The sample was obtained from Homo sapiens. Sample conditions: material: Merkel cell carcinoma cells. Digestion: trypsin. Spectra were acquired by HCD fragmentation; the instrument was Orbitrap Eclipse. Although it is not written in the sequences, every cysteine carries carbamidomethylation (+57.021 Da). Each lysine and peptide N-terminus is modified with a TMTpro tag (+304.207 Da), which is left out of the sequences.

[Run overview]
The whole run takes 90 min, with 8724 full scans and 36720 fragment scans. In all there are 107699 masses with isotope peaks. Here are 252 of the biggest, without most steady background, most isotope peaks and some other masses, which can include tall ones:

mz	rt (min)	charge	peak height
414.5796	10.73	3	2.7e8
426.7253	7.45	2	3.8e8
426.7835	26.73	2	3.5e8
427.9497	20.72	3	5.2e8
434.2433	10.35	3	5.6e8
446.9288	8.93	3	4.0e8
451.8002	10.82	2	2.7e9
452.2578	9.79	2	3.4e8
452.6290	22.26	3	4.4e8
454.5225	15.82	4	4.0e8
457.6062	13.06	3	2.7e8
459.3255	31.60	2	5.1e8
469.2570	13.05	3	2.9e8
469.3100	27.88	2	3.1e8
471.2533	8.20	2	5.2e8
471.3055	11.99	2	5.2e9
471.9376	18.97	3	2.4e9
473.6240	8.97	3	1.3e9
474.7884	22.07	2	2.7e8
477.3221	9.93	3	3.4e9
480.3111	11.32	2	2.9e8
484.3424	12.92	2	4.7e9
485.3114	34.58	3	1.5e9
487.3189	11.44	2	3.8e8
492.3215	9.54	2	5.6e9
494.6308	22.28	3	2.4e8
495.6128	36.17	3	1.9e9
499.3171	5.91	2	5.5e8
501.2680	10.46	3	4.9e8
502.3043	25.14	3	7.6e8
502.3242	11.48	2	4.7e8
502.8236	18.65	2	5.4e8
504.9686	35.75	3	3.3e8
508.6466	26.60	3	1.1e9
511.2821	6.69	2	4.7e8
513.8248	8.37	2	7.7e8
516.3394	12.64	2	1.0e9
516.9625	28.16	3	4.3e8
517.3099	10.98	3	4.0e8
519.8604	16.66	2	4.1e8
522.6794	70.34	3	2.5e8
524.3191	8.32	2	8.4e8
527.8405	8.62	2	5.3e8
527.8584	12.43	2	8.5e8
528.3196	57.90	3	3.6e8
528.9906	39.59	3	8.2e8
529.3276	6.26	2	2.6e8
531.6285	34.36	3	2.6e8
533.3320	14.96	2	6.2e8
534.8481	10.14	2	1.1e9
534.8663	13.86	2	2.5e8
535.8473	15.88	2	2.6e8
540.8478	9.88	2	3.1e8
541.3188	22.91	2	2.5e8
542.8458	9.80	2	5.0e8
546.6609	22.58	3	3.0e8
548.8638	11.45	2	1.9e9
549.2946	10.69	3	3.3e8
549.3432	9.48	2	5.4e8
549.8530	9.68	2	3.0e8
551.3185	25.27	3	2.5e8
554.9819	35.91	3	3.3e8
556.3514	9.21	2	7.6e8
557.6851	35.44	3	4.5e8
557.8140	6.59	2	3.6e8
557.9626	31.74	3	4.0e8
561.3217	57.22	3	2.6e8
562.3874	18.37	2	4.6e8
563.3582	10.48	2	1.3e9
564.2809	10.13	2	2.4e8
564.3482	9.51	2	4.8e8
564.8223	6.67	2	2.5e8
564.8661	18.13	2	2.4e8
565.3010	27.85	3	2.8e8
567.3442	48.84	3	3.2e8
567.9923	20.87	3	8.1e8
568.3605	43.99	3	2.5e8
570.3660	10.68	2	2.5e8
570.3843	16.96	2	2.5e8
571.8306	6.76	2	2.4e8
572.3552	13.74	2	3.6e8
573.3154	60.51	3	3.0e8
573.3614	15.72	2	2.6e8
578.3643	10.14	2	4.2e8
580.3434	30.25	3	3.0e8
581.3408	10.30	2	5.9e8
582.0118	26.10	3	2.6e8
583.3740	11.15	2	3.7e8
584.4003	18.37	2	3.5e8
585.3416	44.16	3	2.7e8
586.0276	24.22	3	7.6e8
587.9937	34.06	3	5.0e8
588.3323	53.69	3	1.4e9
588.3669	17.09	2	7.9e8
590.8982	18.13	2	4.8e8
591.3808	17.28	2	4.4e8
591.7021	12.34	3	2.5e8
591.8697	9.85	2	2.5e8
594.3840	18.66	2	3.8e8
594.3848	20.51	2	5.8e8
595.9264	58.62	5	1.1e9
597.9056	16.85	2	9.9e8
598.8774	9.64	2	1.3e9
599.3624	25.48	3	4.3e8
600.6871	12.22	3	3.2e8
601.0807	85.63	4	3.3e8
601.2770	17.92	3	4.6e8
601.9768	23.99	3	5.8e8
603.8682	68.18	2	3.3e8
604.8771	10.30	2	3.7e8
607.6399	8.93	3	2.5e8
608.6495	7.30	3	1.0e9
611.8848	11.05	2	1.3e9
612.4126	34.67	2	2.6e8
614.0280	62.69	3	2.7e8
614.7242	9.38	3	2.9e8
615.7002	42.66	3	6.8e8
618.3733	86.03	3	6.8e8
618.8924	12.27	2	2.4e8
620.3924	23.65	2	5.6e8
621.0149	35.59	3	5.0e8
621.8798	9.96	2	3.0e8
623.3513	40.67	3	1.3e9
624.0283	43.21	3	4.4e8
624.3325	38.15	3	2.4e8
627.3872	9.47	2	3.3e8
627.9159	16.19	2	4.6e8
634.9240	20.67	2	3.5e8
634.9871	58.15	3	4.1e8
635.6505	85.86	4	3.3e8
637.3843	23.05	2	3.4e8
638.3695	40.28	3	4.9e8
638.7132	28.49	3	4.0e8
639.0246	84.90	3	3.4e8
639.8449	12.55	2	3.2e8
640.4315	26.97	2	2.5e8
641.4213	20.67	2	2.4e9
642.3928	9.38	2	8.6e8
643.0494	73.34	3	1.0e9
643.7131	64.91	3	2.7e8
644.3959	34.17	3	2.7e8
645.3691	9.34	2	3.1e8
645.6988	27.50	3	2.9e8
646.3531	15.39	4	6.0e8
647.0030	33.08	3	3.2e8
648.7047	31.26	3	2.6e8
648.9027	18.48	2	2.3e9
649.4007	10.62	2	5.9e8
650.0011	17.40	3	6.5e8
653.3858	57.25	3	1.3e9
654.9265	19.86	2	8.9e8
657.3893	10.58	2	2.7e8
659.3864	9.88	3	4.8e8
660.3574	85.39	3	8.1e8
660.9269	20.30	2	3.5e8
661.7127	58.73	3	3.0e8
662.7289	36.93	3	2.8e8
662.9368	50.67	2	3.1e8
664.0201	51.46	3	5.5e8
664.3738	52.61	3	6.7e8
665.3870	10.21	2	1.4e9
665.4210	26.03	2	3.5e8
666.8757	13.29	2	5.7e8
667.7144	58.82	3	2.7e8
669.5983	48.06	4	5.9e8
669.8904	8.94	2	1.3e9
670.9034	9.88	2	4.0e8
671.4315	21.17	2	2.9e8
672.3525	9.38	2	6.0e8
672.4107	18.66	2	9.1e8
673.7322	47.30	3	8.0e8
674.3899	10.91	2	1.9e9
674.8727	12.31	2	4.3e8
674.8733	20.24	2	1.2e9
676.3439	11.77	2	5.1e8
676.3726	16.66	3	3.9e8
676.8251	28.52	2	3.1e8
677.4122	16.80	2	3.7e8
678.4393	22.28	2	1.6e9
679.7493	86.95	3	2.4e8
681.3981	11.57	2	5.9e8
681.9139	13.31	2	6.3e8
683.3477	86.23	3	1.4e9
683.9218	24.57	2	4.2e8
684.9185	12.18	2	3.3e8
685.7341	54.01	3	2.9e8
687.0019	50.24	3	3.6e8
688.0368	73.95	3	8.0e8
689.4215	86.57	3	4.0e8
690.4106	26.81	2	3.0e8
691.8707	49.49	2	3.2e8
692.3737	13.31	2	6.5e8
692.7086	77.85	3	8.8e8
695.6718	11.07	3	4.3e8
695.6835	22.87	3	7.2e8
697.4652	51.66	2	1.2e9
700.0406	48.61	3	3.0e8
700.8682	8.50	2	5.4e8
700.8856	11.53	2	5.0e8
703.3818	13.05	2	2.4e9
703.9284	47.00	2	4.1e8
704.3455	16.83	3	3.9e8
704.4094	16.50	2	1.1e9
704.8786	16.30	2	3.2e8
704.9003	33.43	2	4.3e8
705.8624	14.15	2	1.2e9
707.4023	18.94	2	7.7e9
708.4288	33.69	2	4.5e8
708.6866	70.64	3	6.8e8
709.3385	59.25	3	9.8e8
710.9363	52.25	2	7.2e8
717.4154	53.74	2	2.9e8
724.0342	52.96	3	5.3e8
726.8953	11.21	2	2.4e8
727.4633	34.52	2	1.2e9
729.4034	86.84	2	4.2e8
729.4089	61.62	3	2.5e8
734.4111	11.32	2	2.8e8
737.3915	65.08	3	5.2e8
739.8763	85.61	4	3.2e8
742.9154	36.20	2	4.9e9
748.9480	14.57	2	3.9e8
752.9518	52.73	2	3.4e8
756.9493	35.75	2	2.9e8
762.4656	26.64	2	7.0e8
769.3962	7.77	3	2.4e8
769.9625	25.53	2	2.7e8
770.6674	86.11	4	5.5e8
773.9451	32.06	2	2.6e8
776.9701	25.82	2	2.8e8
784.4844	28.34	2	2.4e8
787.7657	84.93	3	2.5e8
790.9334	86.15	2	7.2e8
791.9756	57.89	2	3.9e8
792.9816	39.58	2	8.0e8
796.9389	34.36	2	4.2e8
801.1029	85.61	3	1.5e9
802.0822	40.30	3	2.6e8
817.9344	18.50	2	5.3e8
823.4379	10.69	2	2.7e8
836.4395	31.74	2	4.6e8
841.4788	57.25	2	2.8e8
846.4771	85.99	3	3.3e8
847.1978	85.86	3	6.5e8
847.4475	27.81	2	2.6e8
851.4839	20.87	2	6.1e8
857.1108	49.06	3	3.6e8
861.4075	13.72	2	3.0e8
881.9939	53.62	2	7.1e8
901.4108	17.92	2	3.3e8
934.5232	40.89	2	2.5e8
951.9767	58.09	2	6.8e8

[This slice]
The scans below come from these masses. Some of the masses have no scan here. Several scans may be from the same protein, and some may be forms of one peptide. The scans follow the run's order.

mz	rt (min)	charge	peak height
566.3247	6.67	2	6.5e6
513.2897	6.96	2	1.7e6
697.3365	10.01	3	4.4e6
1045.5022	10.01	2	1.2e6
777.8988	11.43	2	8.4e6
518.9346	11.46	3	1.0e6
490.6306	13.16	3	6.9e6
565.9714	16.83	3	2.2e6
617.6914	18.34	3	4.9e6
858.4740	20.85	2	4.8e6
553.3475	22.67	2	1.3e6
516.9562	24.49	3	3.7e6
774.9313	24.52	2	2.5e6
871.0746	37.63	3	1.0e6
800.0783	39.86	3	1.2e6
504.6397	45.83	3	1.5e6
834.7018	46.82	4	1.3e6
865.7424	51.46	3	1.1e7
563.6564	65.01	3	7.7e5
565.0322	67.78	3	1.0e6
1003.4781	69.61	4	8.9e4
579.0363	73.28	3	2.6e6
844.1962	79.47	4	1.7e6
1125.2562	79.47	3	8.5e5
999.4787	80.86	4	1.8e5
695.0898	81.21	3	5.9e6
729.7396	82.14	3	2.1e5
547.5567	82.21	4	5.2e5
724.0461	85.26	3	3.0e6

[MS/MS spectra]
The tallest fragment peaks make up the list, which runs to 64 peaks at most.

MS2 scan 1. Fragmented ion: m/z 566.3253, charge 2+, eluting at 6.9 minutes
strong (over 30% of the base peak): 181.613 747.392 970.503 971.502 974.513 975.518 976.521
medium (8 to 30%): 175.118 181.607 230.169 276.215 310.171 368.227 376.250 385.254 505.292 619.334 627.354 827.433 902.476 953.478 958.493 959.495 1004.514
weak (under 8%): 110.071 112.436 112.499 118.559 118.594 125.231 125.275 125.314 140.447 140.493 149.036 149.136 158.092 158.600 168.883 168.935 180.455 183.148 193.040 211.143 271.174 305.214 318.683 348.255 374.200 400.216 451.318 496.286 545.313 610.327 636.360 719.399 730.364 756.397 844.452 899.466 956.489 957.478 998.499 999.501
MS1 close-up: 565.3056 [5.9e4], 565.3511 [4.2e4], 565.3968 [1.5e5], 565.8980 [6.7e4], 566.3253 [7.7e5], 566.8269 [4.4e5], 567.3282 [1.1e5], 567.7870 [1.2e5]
Top hit: AENQPIR 0.99
Protein: Leucine-rich PPR motif-containing protein, mitochondrial (LRPPRC, P42704)
Peaks accounted for: b4 at 747.392, y3-17 at 368.227, y1 at 175.118, y5 at 627.354, b2 at 505.292, b3 at 619.334, b1 at 376.250, y3 at 385.254, whole tag at 305.214, y6 at 756.397, y5-17 at 610.327, b4-17 at 730.364, a4 at 719.399, a1 at 348.255, y4-17 at 496.286, b5 at 844.452, y2-17 at 271.174, y1-17 at 158.092

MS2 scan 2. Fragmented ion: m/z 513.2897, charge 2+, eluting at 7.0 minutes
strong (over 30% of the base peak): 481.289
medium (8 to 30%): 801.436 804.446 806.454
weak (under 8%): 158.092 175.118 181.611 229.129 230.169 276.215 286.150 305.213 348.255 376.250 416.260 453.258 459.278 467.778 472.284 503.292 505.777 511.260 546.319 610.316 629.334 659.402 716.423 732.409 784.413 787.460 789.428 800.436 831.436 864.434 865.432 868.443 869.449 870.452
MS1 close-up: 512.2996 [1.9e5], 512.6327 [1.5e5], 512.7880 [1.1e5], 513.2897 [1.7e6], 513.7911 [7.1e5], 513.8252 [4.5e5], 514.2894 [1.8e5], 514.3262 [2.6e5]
Top hit: AM(+15.99)SIGAR 0.90
Protein: Proteasome subunit alpha type-1 (PSMA1, P25786)
Peaks accounted for: precursor-64^2 at 481.289, y1 at 175.118, b1 at 376.250, b5-64 at 716.423, y4 at 416.260, b3-64 at 546.319, y5 at 503.292, y3-17 at 286.150, a1 at 348.255, whole tag at 305.213, b6-64 at 787.460, y1-17 at 158.092, b3 at 610.316, y2-17 at 229.129, b4-64 at 659.402

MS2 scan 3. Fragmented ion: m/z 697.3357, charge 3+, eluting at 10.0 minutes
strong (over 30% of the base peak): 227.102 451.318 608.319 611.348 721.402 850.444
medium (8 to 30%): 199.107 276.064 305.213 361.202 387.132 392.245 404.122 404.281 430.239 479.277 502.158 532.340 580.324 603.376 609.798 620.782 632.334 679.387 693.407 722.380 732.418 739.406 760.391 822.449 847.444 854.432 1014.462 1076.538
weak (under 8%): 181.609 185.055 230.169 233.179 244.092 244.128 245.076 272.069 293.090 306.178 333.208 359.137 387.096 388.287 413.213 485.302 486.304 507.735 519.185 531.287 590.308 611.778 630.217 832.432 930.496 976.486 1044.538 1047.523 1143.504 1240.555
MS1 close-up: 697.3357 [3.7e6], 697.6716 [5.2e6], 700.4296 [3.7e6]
Top hit: SSELEPECDQCK 0.99
Protein: Multiple epidermal growth factor-like domains protein 9 (MEGF9, Q9H1U4)
Peaks accounted for: b5 at 850.444, b3 at 608.319, y1 at 451.318, y2 at 611.348, b4 at 721.402, int. EP at 227.102, int. EP-28 at 199.107, a5 at 822.449, int. PECD at 502.158, y3 at 739.406, y4 at 854.432, whole tag at 305.213, y7^2 at 620.782, y3-17 at 722.380, int. PEC at 387.132, b1 at 392.245, y5 at 1014.462, a3 at 580.324, a4 at 693.407, int. CDQ at 404.122, b2 at 479.277, b7 at 1076.538, int. CD at 276.064, int. PECDQ at 630.217, b3-18 at 590.308, y7 at 1240.555, y2^2 at 306.178, y5^2 at 507.735, int. DQ at 244.092, b5-18 at 832.432, y6 at 1143.504, y7-18^2 at 611.778

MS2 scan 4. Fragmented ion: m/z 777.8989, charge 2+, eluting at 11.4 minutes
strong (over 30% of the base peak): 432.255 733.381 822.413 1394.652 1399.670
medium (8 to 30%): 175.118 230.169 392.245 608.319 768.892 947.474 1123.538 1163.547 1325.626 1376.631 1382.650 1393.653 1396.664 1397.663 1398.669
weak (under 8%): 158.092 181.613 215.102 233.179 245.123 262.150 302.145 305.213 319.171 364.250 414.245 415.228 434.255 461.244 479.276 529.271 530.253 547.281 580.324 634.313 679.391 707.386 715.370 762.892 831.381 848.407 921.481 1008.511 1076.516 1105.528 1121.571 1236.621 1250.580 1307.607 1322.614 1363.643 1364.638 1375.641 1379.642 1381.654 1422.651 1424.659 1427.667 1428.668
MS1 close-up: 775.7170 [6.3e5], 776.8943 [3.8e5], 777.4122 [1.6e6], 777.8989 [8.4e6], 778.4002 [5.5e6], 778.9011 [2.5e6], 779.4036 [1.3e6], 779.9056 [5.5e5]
Top hit: SSEVDVSDLGSR 0.99
Protein: Single Ig IL-1-related receptor (SIGIRR, Q6IA17)
Peaks accounted for: y4 at 432.255, y7 at 733.381, b5 at 822.413, b8 at 1123.538, b3 at 608.319, y1 at 175.118, precursor-18^2 at 768.892, y9 at 947.474, y11 at 1163.547, b1 at 392.245, y8 at 848.407, b4 at 707.386, y3-17 at 302.145, y6 at 634.313, b6 at 921.481, y4-17 at 415.228, y3 at 319.171, y5 at 547.281, whole tag at 305.213, y1-17 at 158.092, y2-17 at 245.123, y10 at 1076.516, b8-18 at 1105.528, b2 at 479.276, b7 at 1008.511, y7-18 at 715.370, a3 at 580.324, y8-17 at 831.381, y5-17 at 530.253, y4-18 at 414.245, int. VD at 215.102, b9 at 1236.621, y2 at 262.150, y5-18 at 529.271, a1 at 364.250, a4 at 679.391

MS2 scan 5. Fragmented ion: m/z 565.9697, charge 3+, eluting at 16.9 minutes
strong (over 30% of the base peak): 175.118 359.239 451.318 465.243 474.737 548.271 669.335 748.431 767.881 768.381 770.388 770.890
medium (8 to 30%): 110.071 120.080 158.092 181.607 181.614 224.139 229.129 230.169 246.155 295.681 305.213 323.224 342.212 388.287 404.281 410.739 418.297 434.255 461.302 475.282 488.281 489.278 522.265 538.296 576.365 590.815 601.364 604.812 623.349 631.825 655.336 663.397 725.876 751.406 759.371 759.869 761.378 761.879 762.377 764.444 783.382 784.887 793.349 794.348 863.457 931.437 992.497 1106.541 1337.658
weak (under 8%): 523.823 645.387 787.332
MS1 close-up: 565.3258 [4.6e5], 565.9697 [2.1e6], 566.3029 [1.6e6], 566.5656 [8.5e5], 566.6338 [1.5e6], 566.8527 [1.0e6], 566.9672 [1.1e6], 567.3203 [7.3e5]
Top hit: ERNEDFIEIAR 0.99
Protein: Synaptojanin-1 (SYNJ1, O43426)
Peaks accounted for: y6 at 748.431, b8^2 at 669.335, b5^2 at 474.737, y1 at 175.118, y3 at 359.239, b6^2 at 548.271, whole tag at 305.213, y4 at 488.281, y5 at 601.364, y7 at 863.457, b7^2 at 604.812, y9 at 1106.541, imm(F) at 120.080, y2-17 at 229.129, y10^2 at 631.825, b1 at 434.255, y1-17 at 158.092, b9^2 at 725.876, b5-17 at 931.437, y8 at 992.497, y2 at 246.155, b2^2 at 295.681, y3-17 at 342.212, b8 at 1337.658

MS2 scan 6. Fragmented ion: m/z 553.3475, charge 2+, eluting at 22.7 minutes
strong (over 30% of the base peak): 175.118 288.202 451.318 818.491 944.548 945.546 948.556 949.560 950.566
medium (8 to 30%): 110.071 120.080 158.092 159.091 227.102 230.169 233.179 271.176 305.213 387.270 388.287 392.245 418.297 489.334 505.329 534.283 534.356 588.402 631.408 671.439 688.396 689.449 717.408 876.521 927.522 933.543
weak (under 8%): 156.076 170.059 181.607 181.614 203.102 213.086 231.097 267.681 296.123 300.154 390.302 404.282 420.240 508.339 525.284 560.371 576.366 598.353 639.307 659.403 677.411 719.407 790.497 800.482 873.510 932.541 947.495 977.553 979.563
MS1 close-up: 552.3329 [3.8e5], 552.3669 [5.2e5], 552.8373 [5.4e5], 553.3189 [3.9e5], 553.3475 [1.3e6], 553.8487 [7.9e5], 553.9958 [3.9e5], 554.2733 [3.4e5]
Top hit: LAVTELR 0.80
Protein: Peroxisomal ATPase PEX6 (PEX6, Q13608), if the peptide is right
Peaks accounted for: y2 at 288.202, y1 at 175.118, b5 at 818.491, b1 at 418.297, whole tag at 305.213, b3 at 588.402, b2 at 489.334, b4 at 689.449, y6 at 688.396, y2-17 at 271.176, y1-17 at 158.092, b4-18 at 671.439, a1 at 390.302, a5 at 790.497, b5-18 at 800.482

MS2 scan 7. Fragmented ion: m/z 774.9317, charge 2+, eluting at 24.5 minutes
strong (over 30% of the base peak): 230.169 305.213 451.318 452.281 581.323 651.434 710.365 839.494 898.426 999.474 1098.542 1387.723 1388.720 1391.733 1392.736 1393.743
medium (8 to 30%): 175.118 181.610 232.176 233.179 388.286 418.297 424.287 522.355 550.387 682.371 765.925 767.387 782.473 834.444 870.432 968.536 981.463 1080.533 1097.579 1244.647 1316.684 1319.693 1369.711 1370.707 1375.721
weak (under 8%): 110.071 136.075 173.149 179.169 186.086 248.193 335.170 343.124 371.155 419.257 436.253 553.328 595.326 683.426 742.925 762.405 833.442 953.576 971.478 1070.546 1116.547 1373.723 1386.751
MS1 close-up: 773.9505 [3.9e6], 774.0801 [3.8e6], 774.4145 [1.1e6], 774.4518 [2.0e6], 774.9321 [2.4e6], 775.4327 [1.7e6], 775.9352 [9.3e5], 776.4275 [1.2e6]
Top hit: FEEGMTVK 0.99
Protein: S-adenosyl-L-methionine-dependent tRNA 4-demethylwyosine synthase TYW1B (TYW1B, Q6NUM6) (or a close relative)
Peaks accounted for: y1 at 451.318, b6 at 999.474, whole tag at 305.213, b5 at 898.426, b1 at 452.281, y3 at 651.434, b2 at 581.323, b3 at 710.365, b7 at 1098.542, y5 at 839.494, y2 at 550.387, y7 at 1097.579, b4 at 767.387, a1 at 424.287, y6 at 968.536, a5 at 870.432, b7-18 at 1080.533, b6-18 at 981.463, precursor-18^2 at 765.925, y4 at 782.473, a3 at 682.371, a2 at 553.328, a6 at 971.478, a7 at 1070.546

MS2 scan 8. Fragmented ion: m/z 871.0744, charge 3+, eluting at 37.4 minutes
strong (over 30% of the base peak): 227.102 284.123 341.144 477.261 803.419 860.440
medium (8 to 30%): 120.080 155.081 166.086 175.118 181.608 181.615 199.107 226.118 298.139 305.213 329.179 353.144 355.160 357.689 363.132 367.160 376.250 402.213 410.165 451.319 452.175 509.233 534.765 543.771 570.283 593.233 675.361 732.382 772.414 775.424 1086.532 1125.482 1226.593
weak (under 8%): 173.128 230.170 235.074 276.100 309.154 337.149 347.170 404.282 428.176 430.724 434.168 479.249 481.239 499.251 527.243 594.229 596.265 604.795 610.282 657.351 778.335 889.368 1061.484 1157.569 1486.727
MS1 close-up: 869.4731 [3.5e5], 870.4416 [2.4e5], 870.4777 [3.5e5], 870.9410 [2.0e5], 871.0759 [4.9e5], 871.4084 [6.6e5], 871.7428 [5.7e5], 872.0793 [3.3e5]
Top hit: GDPTGAGPEASLEPGADSVSM(+15.99)QAF 0.90
Protein: RNA-binding protein 10 (RBM10, P98175)
Peaks accounted for: b7 at 860.440, b6 at 803.419, b2 at 477.261, int. PGAD at 341.144, int. GPE at 284.123, b4 at 675.361, b5 at 732.382, int. PEA at 298.139, a6 at 775.424, b9 at 1086.532, int. AGP at 226.118, b11-18 at 1226.593, imm(F) at 120.080, int. SM(+15.99)Q at 363.132, int. AGPE at 355.160, whole tag at 305.213, y1 at 166.086, y11 at 1125.482, int. PGADSV at 527.243, y3-18 at 347.170, y11-64 at 1061.484, b4-18 at 657.351, b13 at 1486.727, b10 at 1157.569, int. SM(+15.99)QA at 434.168, int. PGADS at 428.176, int. PTGAGP at 481.239

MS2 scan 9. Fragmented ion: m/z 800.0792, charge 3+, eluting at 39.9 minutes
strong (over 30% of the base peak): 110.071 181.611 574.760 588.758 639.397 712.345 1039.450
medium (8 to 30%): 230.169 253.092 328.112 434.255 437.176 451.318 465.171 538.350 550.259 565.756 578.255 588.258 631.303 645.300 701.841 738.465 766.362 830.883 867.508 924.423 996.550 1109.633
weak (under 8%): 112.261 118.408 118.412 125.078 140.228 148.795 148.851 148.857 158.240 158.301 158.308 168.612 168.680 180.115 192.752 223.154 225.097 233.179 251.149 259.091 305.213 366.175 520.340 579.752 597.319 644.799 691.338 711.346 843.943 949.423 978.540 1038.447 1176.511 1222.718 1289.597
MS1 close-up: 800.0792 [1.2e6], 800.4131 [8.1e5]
Top hit: EYDPDDHLIEEVTSK 0.99
Protein: S-adenosyl-L-methionine-dependent tRNA 4-demethylwyosine synthase TYW1B (TYW1B, Q6NUM6) (or a close relative)
Peaks accounted for: b6 at 1039.450, b3 at 712.345, b7^2 at 588.758, imm(H) at 110.071, y3 at 639.397, y6 at 996.550, b8^2 at 645.300, y7 at 1109.633, y2 at 538.350, int. PDDH at 465.171, y1 at 451.318, y4 at 738.465, b5 at 924.423, int. PDDHL at 578.255, y5 at 867.508, b10^2 at 766.362, b9^2 at 701.841, b1 at 434.255, b11^2 at 830.883, int. DH at 253.092, int. DPD at 328.112, whole tag at 305.213, int. DH-28 at 225.097, int. HL at 251.149, b2 at 597.319, y8 at 1222.718, int. HL-28 at 223.154, y6-18 at 978.540, int. PDDHLI at 691.338, b7 at 1176.511, y12^2 at 843.943, b7-18^2 at 579.752, int. DHL at 366.175, int. EE at 259.091, b8 at 1289.597, y2-18 at 520.340

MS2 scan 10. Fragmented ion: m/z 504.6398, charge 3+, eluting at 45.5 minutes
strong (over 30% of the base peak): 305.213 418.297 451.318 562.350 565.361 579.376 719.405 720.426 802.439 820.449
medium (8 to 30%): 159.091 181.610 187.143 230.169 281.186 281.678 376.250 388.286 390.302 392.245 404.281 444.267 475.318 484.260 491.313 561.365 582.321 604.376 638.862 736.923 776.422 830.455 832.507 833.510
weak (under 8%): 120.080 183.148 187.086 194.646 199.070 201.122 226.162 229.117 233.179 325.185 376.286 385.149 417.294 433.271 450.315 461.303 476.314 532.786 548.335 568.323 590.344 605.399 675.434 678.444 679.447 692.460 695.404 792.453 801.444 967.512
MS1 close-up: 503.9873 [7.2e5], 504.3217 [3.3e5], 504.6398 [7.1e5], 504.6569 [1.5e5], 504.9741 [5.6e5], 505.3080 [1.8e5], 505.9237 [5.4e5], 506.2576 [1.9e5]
Top hit: IWDTLQK 0.99
Protein: Leucine-rich PPR motif-containing protein, mitochondrial (LRPPRC, P42704)
Peaks accounted for: y1 at 451.318, b1 at 418.297, b3 at 719.405, y2 at 579.376, b4 at 820.449, y2-17 at 562.350, whole tag at 305.213, b4-18 at 802.439, y2-17^2 at 281.678, b2 at 604.376, a1 at 390.302, imm(W) at 159.091, y2-18 at 561.365, y1^2 at 226.162, a4 at 792.453, y3-17 at 675.434, y3 at 692.460

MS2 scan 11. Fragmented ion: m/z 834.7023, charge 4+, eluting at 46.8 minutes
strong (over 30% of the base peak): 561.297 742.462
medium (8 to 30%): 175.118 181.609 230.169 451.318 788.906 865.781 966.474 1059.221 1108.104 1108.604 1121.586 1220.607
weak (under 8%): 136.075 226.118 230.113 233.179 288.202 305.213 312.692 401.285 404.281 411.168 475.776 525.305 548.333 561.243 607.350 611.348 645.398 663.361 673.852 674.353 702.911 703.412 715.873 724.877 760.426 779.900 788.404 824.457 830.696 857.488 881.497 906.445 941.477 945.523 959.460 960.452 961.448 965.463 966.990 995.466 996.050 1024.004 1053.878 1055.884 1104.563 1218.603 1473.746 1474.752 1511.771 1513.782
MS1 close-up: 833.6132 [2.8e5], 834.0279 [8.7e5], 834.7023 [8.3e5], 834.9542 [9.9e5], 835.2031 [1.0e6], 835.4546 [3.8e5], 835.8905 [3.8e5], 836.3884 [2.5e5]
Top hit: YRPVEGDPQTQLQDDKDPMLILR 0.99
Protein: Single Ig IL-1-related receptor (SIGIRR, Q6IA17)
Peaks accounted for: b7^2 at 561.297, y6 at 742.462, y16^2 13C at 1108.604, b7 at 1121.586, y1 at 175.118, y16^2 at 1108.104, b11^2 13C at 788.906, b9^2 13C at 674.353, b11^2 at 788.404, whole tag at 305.213, y8^2 at 645.398, b9^2 at 673.852, b3-18 at 703.412, int. QT at 230.113, y3 at 401.285, y2 at 288.202, int. DDK at 663.361, b2-17 at 607.350, int. PQ at 226.118, y7 at 857.488, b15^2 at 1024.004, imm(Y) at 136.075, y9^2 at 702.911, y10^2 at 760.426, b2^2 at 312.692, y11^2 at 824.457, int. DK at 548.333, b7-17 at 1104.563, b19^3 at 941.477

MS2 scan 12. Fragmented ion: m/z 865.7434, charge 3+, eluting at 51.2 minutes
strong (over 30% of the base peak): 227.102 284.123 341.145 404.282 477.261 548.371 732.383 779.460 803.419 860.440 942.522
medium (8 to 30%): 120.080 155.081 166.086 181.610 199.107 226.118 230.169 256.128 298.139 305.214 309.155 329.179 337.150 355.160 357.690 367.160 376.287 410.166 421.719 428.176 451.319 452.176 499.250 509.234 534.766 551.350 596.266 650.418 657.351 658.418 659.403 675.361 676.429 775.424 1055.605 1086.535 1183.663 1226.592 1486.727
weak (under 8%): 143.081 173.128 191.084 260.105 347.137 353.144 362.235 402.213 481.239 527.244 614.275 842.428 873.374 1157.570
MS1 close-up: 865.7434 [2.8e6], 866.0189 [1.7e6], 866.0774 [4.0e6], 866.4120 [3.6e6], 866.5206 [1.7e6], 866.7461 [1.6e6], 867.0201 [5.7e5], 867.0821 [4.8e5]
Relative to scan 8, the neutral mass is about 15.99 Da lighter. Shared peaks include that scan's b4, b5, b6, b7, b9, b10, b13 and y1.
Top hit: GDPTGAGPEASLEPGADSVSMQAF 0.90
Protein: RNA-binding protein 10 (RBM10, P98175)
Peaks accounted for: b2 at 477.261, b7 at 860.440, b6 at 803.419, int. PGAD at 341.145, b5 at 732.383, int. GPE at 284.123, b4 at 675.361, int. PEA at 298.139, a6 at 775.424, whole tag at 305.214, y1 at 166.086, int. AGP at 226.118, int. PGADS at 428.176, imm(F) at 120.080, b9 at 1086.535, int. AGPE at 355.160, int. PTG at 256.128, b13 at 1486.727, b11-18 at 1226.592, b4-18 at 657.351, int. SMQ at 347.137, b10 at 1157.570, int. PTGAGP at 481.239, b1 at 362.235, b7-18 at 842.428, int. PGADSV at 527.244

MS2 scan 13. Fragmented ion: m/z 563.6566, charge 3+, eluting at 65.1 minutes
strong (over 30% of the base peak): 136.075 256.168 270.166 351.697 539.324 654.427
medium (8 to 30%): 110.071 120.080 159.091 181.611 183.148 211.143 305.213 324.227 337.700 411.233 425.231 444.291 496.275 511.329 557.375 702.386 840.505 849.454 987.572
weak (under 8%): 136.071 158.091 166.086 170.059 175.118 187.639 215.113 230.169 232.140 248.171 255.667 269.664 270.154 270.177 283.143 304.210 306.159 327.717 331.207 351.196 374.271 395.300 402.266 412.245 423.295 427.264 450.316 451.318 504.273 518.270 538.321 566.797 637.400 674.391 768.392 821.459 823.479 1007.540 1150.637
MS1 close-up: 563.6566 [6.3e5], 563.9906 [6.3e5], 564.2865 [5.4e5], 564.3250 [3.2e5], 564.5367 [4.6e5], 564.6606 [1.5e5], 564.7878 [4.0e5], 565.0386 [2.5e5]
Top hit: PHYFWPLLVGR 0.99
Protein: Leucine-rich PPR motif-containing protein, mitochondrial (LRPPRC, P42704)
Peaks accounted for: y6 at 654.427, b2^2 at 270.166, b2 at 539.324, b3^2 at 351.697, imm(Y) at 136.075, y7 at 840.505, y8 at 987.572, imm(W) at 159.091, whole tag at 305.213, y5 at 557.375, y4 at 444.291, imm(H) at 110.071, int. PL at 211.143, a2 at 511.329, b4^2 at 425.231, b3 at 702.386, int. PLL at 324.227, b4 at 849.454, imm(F) at 120.080, int. PL-28 at 183.148, y6^2 at 327.717, a3 at 674.391, y3 at 331.207, y9 at 1150.637, y1 at 175.118, a4 at 821.459, y6-17 at 637.400, b5^2 at 518.270, b1 at 402.266, b6^2 at 566.797, int. PLLV at 423.295, y2-17 at 215.113, y7-17 at 823.479, y1-17 at 158.091, y2 at 232.140, a1 at 374.271, y7-17^2 at 412.245, y4-17 at 427.264

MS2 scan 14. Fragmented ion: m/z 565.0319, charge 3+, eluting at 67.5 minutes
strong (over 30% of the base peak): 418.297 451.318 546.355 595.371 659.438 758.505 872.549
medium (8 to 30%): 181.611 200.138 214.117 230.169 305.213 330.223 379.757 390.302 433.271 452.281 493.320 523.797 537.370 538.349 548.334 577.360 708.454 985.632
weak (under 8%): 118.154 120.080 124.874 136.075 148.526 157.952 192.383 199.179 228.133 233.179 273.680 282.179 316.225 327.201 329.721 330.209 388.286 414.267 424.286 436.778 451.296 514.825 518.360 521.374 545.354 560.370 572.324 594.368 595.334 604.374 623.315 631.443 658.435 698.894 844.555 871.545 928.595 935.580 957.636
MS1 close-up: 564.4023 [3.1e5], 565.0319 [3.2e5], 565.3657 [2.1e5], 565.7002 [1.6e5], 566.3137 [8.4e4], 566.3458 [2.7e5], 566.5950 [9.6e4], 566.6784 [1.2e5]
Top hit: QIIVNLLGSK 0.99
Protein: Synaptojanin-1 (SYNJ1, O43426)
Peaks accounted for: y3 at 595.371, b3 at 659.438, b2 at 546.355, b5 at 872.549, b4 at 758.505, y1 at 451.318, y4 at 708.454, b1 at 433.271, y2 at 538.349, whole tag at 305.213, int. VN at 214.117, b6 at 985.632, int. NL-28 at 200.138, y3-18 at 577.360, a2 at 518.360, int. IVN at 327.201, a3 at 631.443, int. NL at 228.133, a5 at 844.555, a6 at 957.636, y6 at 935.580

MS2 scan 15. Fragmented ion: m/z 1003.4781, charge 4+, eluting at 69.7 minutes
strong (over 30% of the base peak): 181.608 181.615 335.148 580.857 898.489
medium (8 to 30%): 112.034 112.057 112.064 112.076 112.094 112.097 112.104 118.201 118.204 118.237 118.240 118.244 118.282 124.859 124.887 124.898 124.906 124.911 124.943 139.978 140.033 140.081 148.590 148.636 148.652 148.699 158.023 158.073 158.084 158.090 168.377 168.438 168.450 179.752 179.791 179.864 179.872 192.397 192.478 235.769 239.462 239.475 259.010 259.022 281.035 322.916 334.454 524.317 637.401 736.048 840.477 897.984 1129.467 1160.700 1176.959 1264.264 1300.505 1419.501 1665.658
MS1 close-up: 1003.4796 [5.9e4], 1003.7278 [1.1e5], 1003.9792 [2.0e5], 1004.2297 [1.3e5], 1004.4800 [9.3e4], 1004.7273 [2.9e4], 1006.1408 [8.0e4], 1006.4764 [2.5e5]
Top hit: RPYGVGLLIAGYDDM(+15.99)GPHIFQTCPSANYFDCR 0.90
Protein: Proteasome subunit alpha type-1 (PSMA1, P25786)
Peaks accounted for: y2 at 335.148, b8^2 at 580.857, b14^2 13C at 898.489, b9^2 at 637.401, b14^2 at 897.984, b7^2 at 524.317, b8 at 1160.700, y9 at 1129.467, y1-17 at 158.090, y13 at 1665.658, b13^2 at 840.477

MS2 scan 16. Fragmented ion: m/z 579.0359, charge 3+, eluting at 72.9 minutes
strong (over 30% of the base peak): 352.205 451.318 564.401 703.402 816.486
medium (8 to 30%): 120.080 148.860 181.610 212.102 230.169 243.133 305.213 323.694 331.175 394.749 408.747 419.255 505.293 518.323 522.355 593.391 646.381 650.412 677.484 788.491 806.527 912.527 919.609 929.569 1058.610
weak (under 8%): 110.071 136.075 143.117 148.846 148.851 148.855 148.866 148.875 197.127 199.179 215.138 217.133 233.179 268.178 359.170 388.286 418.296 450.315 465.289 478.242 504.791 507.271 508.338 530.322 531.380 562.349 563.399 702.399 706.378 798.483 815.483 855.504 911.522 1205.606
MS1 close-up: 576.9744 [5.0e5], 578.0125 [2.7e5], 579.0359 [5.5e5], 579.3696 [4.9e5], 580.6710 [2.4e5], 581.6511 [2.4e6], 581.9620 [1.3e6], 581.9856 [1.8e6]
Top hit: NVQGIIEILK 0.99
Protein: Leucine-rich PPR motif-containing protein, mitochondrial (LRPPRC, P42704)
Peaks accounted for: b4 at 703.402, y1 at 451.318, y2 at 564.401, b5 at 816.486, b7 at 1058.610, b3 at 646.381, y3 at 677.484, int. IE at 243.133, b1 at 419.255, y9-17^2 at 650.412, y4 at 806.527, b2 at 518.323, whole tag at 305.213, y5 at 919.609, a5 at 788.491, b6 at 929.569, int. IE-28 at 215.138, y6-17^2 at 508.338

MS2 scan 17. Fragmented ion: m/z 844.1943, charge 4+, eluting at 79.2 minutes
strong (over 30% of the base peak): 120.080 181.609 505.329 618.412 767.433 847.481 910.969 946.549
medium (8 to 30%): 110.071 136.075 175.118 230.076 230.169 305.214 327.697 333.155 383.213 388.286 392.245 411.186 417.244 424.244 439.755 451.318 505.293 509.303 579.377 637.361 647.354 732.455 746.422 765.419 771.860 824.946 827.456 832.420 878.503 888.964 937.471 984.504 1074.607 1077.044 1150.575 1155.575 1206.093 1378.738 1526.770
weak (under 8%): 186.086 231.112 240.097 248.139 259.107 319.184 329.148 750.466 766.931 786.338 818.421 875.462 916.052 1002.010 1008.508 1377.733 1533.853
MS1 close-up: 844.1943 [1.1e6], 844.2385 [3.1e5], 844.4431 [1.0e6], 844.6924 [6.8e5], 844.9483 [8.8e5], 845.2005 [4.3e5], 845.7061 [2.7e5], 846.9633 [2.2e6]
Top hit: SLLNDVQFGQFGDDPKEEVMVLER 0.99
Protein: Cyclin-K (CCNK, O75909)
Peaks accounted for: b5 at 847.481, y10^2 at 767.433, b2 at 505.329, b3 at 618.412, imm(F) at 120.080, b6 at 946.549, y13^2 at 910.969, y16^2 at 1077.044, y11^2 at 824.946, y17^2 at 1150.575, b7 at 1074.607, y1 at 175.118, y14^2 at 984.504, b1 at 392.245, y5 at 647.354, whole tag at 305.214, b4 at 732.455, y6 at 746.422, int. ND at 230.076, int. QFG at 333.155, y3 at 417.244, y18-17^2 at 1206.093, y7 at 875.462, y10 at 1533.853, int. GQ at 186.086

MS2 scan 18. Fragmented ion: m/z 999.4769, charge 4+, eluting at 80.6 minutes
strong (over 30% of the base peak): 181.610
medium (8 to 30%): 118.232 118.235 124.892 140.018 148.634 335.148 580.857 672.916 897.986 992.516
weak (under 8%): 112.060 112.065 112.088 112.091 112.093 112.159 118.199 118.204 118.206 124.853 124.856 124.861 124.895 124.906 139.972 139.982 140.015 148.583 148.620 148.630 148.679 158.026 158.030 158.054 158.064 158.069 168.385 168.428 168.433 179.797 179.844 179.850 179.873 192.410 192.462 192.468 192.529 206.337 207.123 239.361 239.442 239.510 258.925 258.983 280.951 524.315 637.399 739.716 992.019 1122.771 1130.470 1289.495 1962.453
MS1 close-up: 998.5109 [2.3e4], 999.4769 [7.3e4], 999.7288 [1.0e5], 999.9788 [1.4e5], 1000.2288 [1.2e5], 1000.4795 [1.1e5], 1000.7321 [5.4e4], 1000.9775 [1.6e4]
Compared with scan 15, this peptide measures about 16.00 Da lighter. Recurring here: that scan's b7^2, b8^2, b9^2, b14^2 and y2.
Top hit: RPYGVGLLIAGYDDMGPHIFQTCPSANYFDCR 0.90
Protein: Proteasome subunit alpha type-1 (PSMA1, P25786)
Peaks accounted for: b14^2 at 897.986, b8^2 at 580.857, y2 at 335.148, b10^2 at 672.916, b7^2 at 524.315, y10 at 1289.495, b9^2 at 637.399, b18^3 at 739.716, b16^2 at 992.019, imm(R-17) at 112.088

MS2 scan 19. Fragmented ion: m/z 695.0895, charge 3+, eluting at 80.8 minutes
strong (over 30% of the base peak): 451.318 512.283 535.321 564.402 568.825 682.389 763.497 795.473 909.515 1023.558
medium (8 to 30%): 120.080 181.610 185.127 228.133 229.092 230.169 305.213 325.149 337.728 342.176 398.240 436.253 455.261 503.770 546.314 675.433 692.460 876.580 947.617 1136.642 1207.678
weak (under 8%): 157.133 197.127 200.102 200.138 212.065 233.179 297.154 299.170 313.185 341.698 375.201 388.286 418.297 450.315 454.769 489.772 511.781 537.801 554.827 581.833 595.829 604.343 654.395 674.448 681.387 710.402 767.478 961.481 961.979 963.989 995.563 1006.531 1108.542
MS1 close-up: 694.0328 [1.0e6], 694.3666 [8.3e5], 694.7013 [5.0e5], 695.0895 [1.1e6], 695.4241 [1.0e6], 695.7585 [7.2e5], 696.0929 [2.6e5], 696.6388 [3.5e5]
Top hit: MVFINNIALAQIK 0.99
Protein: Leucine-rich PPR motif-containing protein, mitochondrial (LRPPRC, P42704)
Peaks accounted for: b3 at 682.389, y1 at 451.318, b6 at 1023.558, b4 at 795.473, y2 at 564.402, b2 at 535.321, b5 at 909.515, y4 at 763.497, y3 at 692.460, int. NN at 229.092, y3-17 at 675.433, y5 at 876.580, y6 at 947.617, b1 at 436.253, int. IN at 228.133, b8 at 1207.678, int. INNI at 455.261, imm(F) at 120.080, b7 at 1136.642, whole tag at 305.213, int. INN at 342.176, int. IA at 185.127, int. AQ at 200.102, int. IA-28 at 157.133, a6 at 995.563, b6-17 at 1006.531, int. IN-28 at 200.138, a4 at 767.478, y3-18 at 674.448, a3 at 654.395, int. LAQ at 313.185, int. NIA at 299.170, int. FIN at 375.201

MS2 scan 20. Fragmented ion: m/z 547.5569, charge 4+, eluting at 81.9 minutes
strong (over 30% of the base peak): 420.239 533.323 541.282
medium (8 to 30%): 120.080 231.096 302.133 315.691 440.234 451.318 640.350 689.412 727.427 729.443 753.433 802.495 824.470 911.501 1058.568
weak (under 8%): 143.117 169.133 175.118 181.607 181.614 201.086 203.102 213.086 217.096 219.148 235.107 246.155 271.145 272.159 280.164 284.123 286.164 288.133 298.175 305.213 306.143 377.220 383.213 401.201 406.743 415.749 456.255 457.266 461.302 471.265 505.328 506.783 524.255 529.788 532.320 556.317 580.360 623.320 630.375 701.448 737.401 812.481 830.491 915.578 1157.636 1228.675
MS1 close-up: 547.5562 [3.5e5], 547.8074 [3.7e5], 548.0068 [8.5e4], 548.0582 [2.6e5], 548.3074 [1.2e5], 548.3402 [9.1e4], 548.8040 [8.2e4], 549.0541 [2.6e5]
Top hit: DLPVTEAVFSALVTGHAR 0.99
Protein: Leucine-rich PPR motif-containing protein, mitochondrial (LRPPRC, P42704)
Peaks accounted for: b2 at 533.323, b1 at 420.239, y5 at 541.282, y9 at 911.501, y6 at 640.350, y10 at 1058.568, y7 at 753.433, b4 at 729.443, y8 at 824.470, int. TE at 231.096, int. TEA at 302.133, y4 at 440.234, imm(F) at 120.080, a2 at 505.328, int. TE-28 at 203.102, int. FSA-18 at 288.133, int. PVT-18 at 280.164, int. EA at 201.086, y1 at 175.118, int. FS-18 at 217.096, y6-17 at 623.320, b5-18 at 812.481, int. TE-18 at 213.086, y11 at 1157.636, a4 at 701.448, b3 at 630.375, y10^2 at 529.788, int. VTEA at 401.201, y7^2 at 377.220, int. FS at 235.107, y5^2 at 271.145, int. FSA at 306.143, y12 at 1228.675, y9^2 at 456.255, y2 at 246.155, y5-17 at 524.255, y3 at 383.213, int. TEA-18 at 284.123, int. SAL at 272.159, b5 at 830.491, whole tag at 305.213, int. PVT at 298.175
Probably mixed in: GVIDLIFEK [z=3] - y1 at 451.318, b2 at 461.302, y2 at 580.360, b4 at 689.412, y3 at 727.427, b5 at 802.495, b6 at 915.578

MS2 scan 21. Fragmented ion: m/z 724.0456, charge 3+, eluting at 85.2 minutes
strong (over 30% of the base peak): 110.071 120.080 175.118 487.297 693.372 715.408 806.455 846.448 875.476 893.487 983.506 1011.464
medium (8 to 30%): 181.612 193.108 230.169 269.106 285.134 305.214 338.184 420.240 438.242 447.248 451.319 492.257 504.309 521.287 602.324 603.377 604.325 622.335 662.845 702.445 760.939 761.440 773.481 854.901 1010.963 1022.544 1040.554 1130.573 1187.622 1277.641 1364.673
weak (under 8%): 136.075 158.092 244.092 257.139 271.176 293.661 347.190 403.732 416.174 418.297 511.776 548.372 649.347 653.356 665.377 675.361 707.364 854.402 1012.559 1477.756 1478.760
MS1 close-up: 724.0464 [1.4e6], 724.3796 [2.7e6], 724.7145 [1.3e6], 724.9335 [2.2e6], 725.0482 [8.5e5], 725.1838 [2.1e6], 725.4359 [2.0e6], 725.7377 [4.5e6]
Top hit: DTTALSFFHMLN(+0.98)GAALR 0.99
Protein: Leucine-rich PPR motif-containing protein, mitochondrial (LRPPRC, P42704)
Peaks accounted for: y5 at 487.297, y8 at 846.448, b4 at 693.372, imm(F) at 120.080, y7 at 715.408, y9 at 983.506, imm(H) at 110.071, b6-18 at 875.476, b6 at 893.487, y1 at 175.118, b5 at 806.455, b7-18 at 1022.544, y10 at 1130.573, b8 at 1187.622, b3 at 622.335, y9^2 at 492.257, y6 at 602.324, b7 at 1040.554, y12 at 1364.673, b9^2 at 662.845, b1 at 420.240, int. FH at 285.134, b3-18 at 604.325, int. HM at 269.106, y11 at 1277.641, whole tag at 305.214, b2 at 521.287, a4 at 665.377, a7 at 1012.559, b4-18 at 675.361, int. FH-28 at 257.139, int. N(+0.98)GA at 244.092, y2-17 at 271.176, y13 13C at 1478.760, y1-17 at 158.092, y13 at 1477.756, int. FHM at 416.174

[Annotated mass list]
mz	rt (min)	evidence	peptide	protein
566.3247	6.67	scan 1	AENQPIR	LRPPRC
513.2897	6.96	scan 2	AM(+15.99)SIGAR	PSMA1
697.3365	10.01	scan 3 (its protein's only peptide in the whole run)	SSELEPECDQCK	MEGF9 (rests on one peptide)
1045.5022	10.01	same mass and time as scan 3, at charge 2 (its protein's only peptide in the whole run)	SSELEPECDQCK	MEGF9 (rests on one peptide)
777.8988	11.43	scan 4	SSEVDVSDLGSR	SIGIRR
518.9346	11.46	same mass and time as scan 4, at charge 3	SSEVDVSDLGSR	SIGIRR
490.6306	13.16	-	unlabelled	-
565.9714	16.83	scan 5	ERNEDFIEIAR	SYNJ1
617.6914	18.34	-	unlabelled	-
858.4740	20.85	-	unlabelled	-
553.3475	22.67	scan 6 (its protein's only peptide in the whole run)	LAVTELR (uncertain)	PEX6, if the peptide is right (rests on one peptide)
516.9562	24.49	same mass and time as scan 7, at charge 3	FEEGMTVK	TYW1B (or a close relative)
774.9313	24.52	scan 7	FEEGMTVK	TYW1B (or a close relative)
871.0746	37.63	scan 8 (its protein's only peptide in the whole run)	GDPTGAGPEASLEPGADSVSM(+15.99)QAF	RBM10 (rests on one peptide)
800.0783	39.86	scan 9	EYDPDDHLIEEVTSK	TYW1B (or a close relative)
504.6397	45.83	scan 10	IWDTLQK	LRPPRC
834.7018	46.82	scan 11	YRPVEGDPQTQLQDDKDPMLILR	SIGIRR
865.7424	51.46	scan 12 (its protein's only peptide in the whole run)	GDPTGAGPEASLEPGADSVSMQAF	RBM10 (rests on one peptide)
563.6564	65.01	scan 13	PHYFWPLLVGR	LRPPRC
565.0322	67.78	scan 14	QIIVNLLGSK	SYNJ1
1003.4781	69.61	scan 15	RPYGVGLLIAGYDDM(+15.99)GPHIFQTCPSANYFDCR	PSMA1
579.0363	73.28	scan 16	NVQGIIEILK	LRPPRC
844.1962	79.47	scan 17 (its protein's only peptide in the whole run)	SLLNDVQFGQFGDDPKEEVMVLER	CCNK (rests on one peptide)
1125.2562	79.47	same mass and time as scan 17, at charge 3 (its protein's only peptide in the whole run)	SLLNDVQFGQFGDDPKEEVMVLER	CCNK (rests on one peptide)
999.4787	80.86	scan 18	RPYGVGLLIAGYDDMGPHIFQTCPSANYFDCR	PSMA1
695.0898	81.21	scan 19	MVFINNIALAQIK	LRPPRC
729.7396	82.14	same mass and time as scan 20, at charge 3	DLPVTEAVFSALVTGHAR	LRPPRC
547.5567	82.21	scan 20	DLPVTEAVFSALVTGHAR	LRPPRC
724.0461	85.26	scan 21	DTTALSFFHMLN(+0.98)GAALR	LRPPRC

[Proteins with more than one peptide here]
- Scans 1, 10, 13, 16, 19, 20 and 21: 7 peptides of Leucine-rich PPR motif-containing protein, mitochondrial (LRPPRC, P42704). These scans cover residues 149-155, 227-244, 439-449, 454-463, 673-679, 783-799 and 1177-1189 of its 1394 residues.
- Scans 2, 15 and 18: 2 peptides of Proteasome subunit alpha type-1 (PSMA1, P25786). These scans cover residues 126-164 of its 263 residues.
- Scans 4 and 11: 2 peptides of Single Ig IL-1-related receptor (SIGIRR, Q6IA17). These scans cover residues 313-335 and 382-393 of its 410 residues.
- Scans 5 and 14: 2 peptides of Synaptojanin-1 (SYNJ1, O43426). These scans cover residues 296-305 and 699-709 of its 1573 residues.
- Scans 7 and 9: 2 peptides of S-adenosyl-L-methionine-dependent tRNA 4-demethylwyosine synthase TYW1B (TYW1B, Q6NUM6). These scans cover residues 69-83 and 407-414 of its 668 residues. Each could also come from a close relative.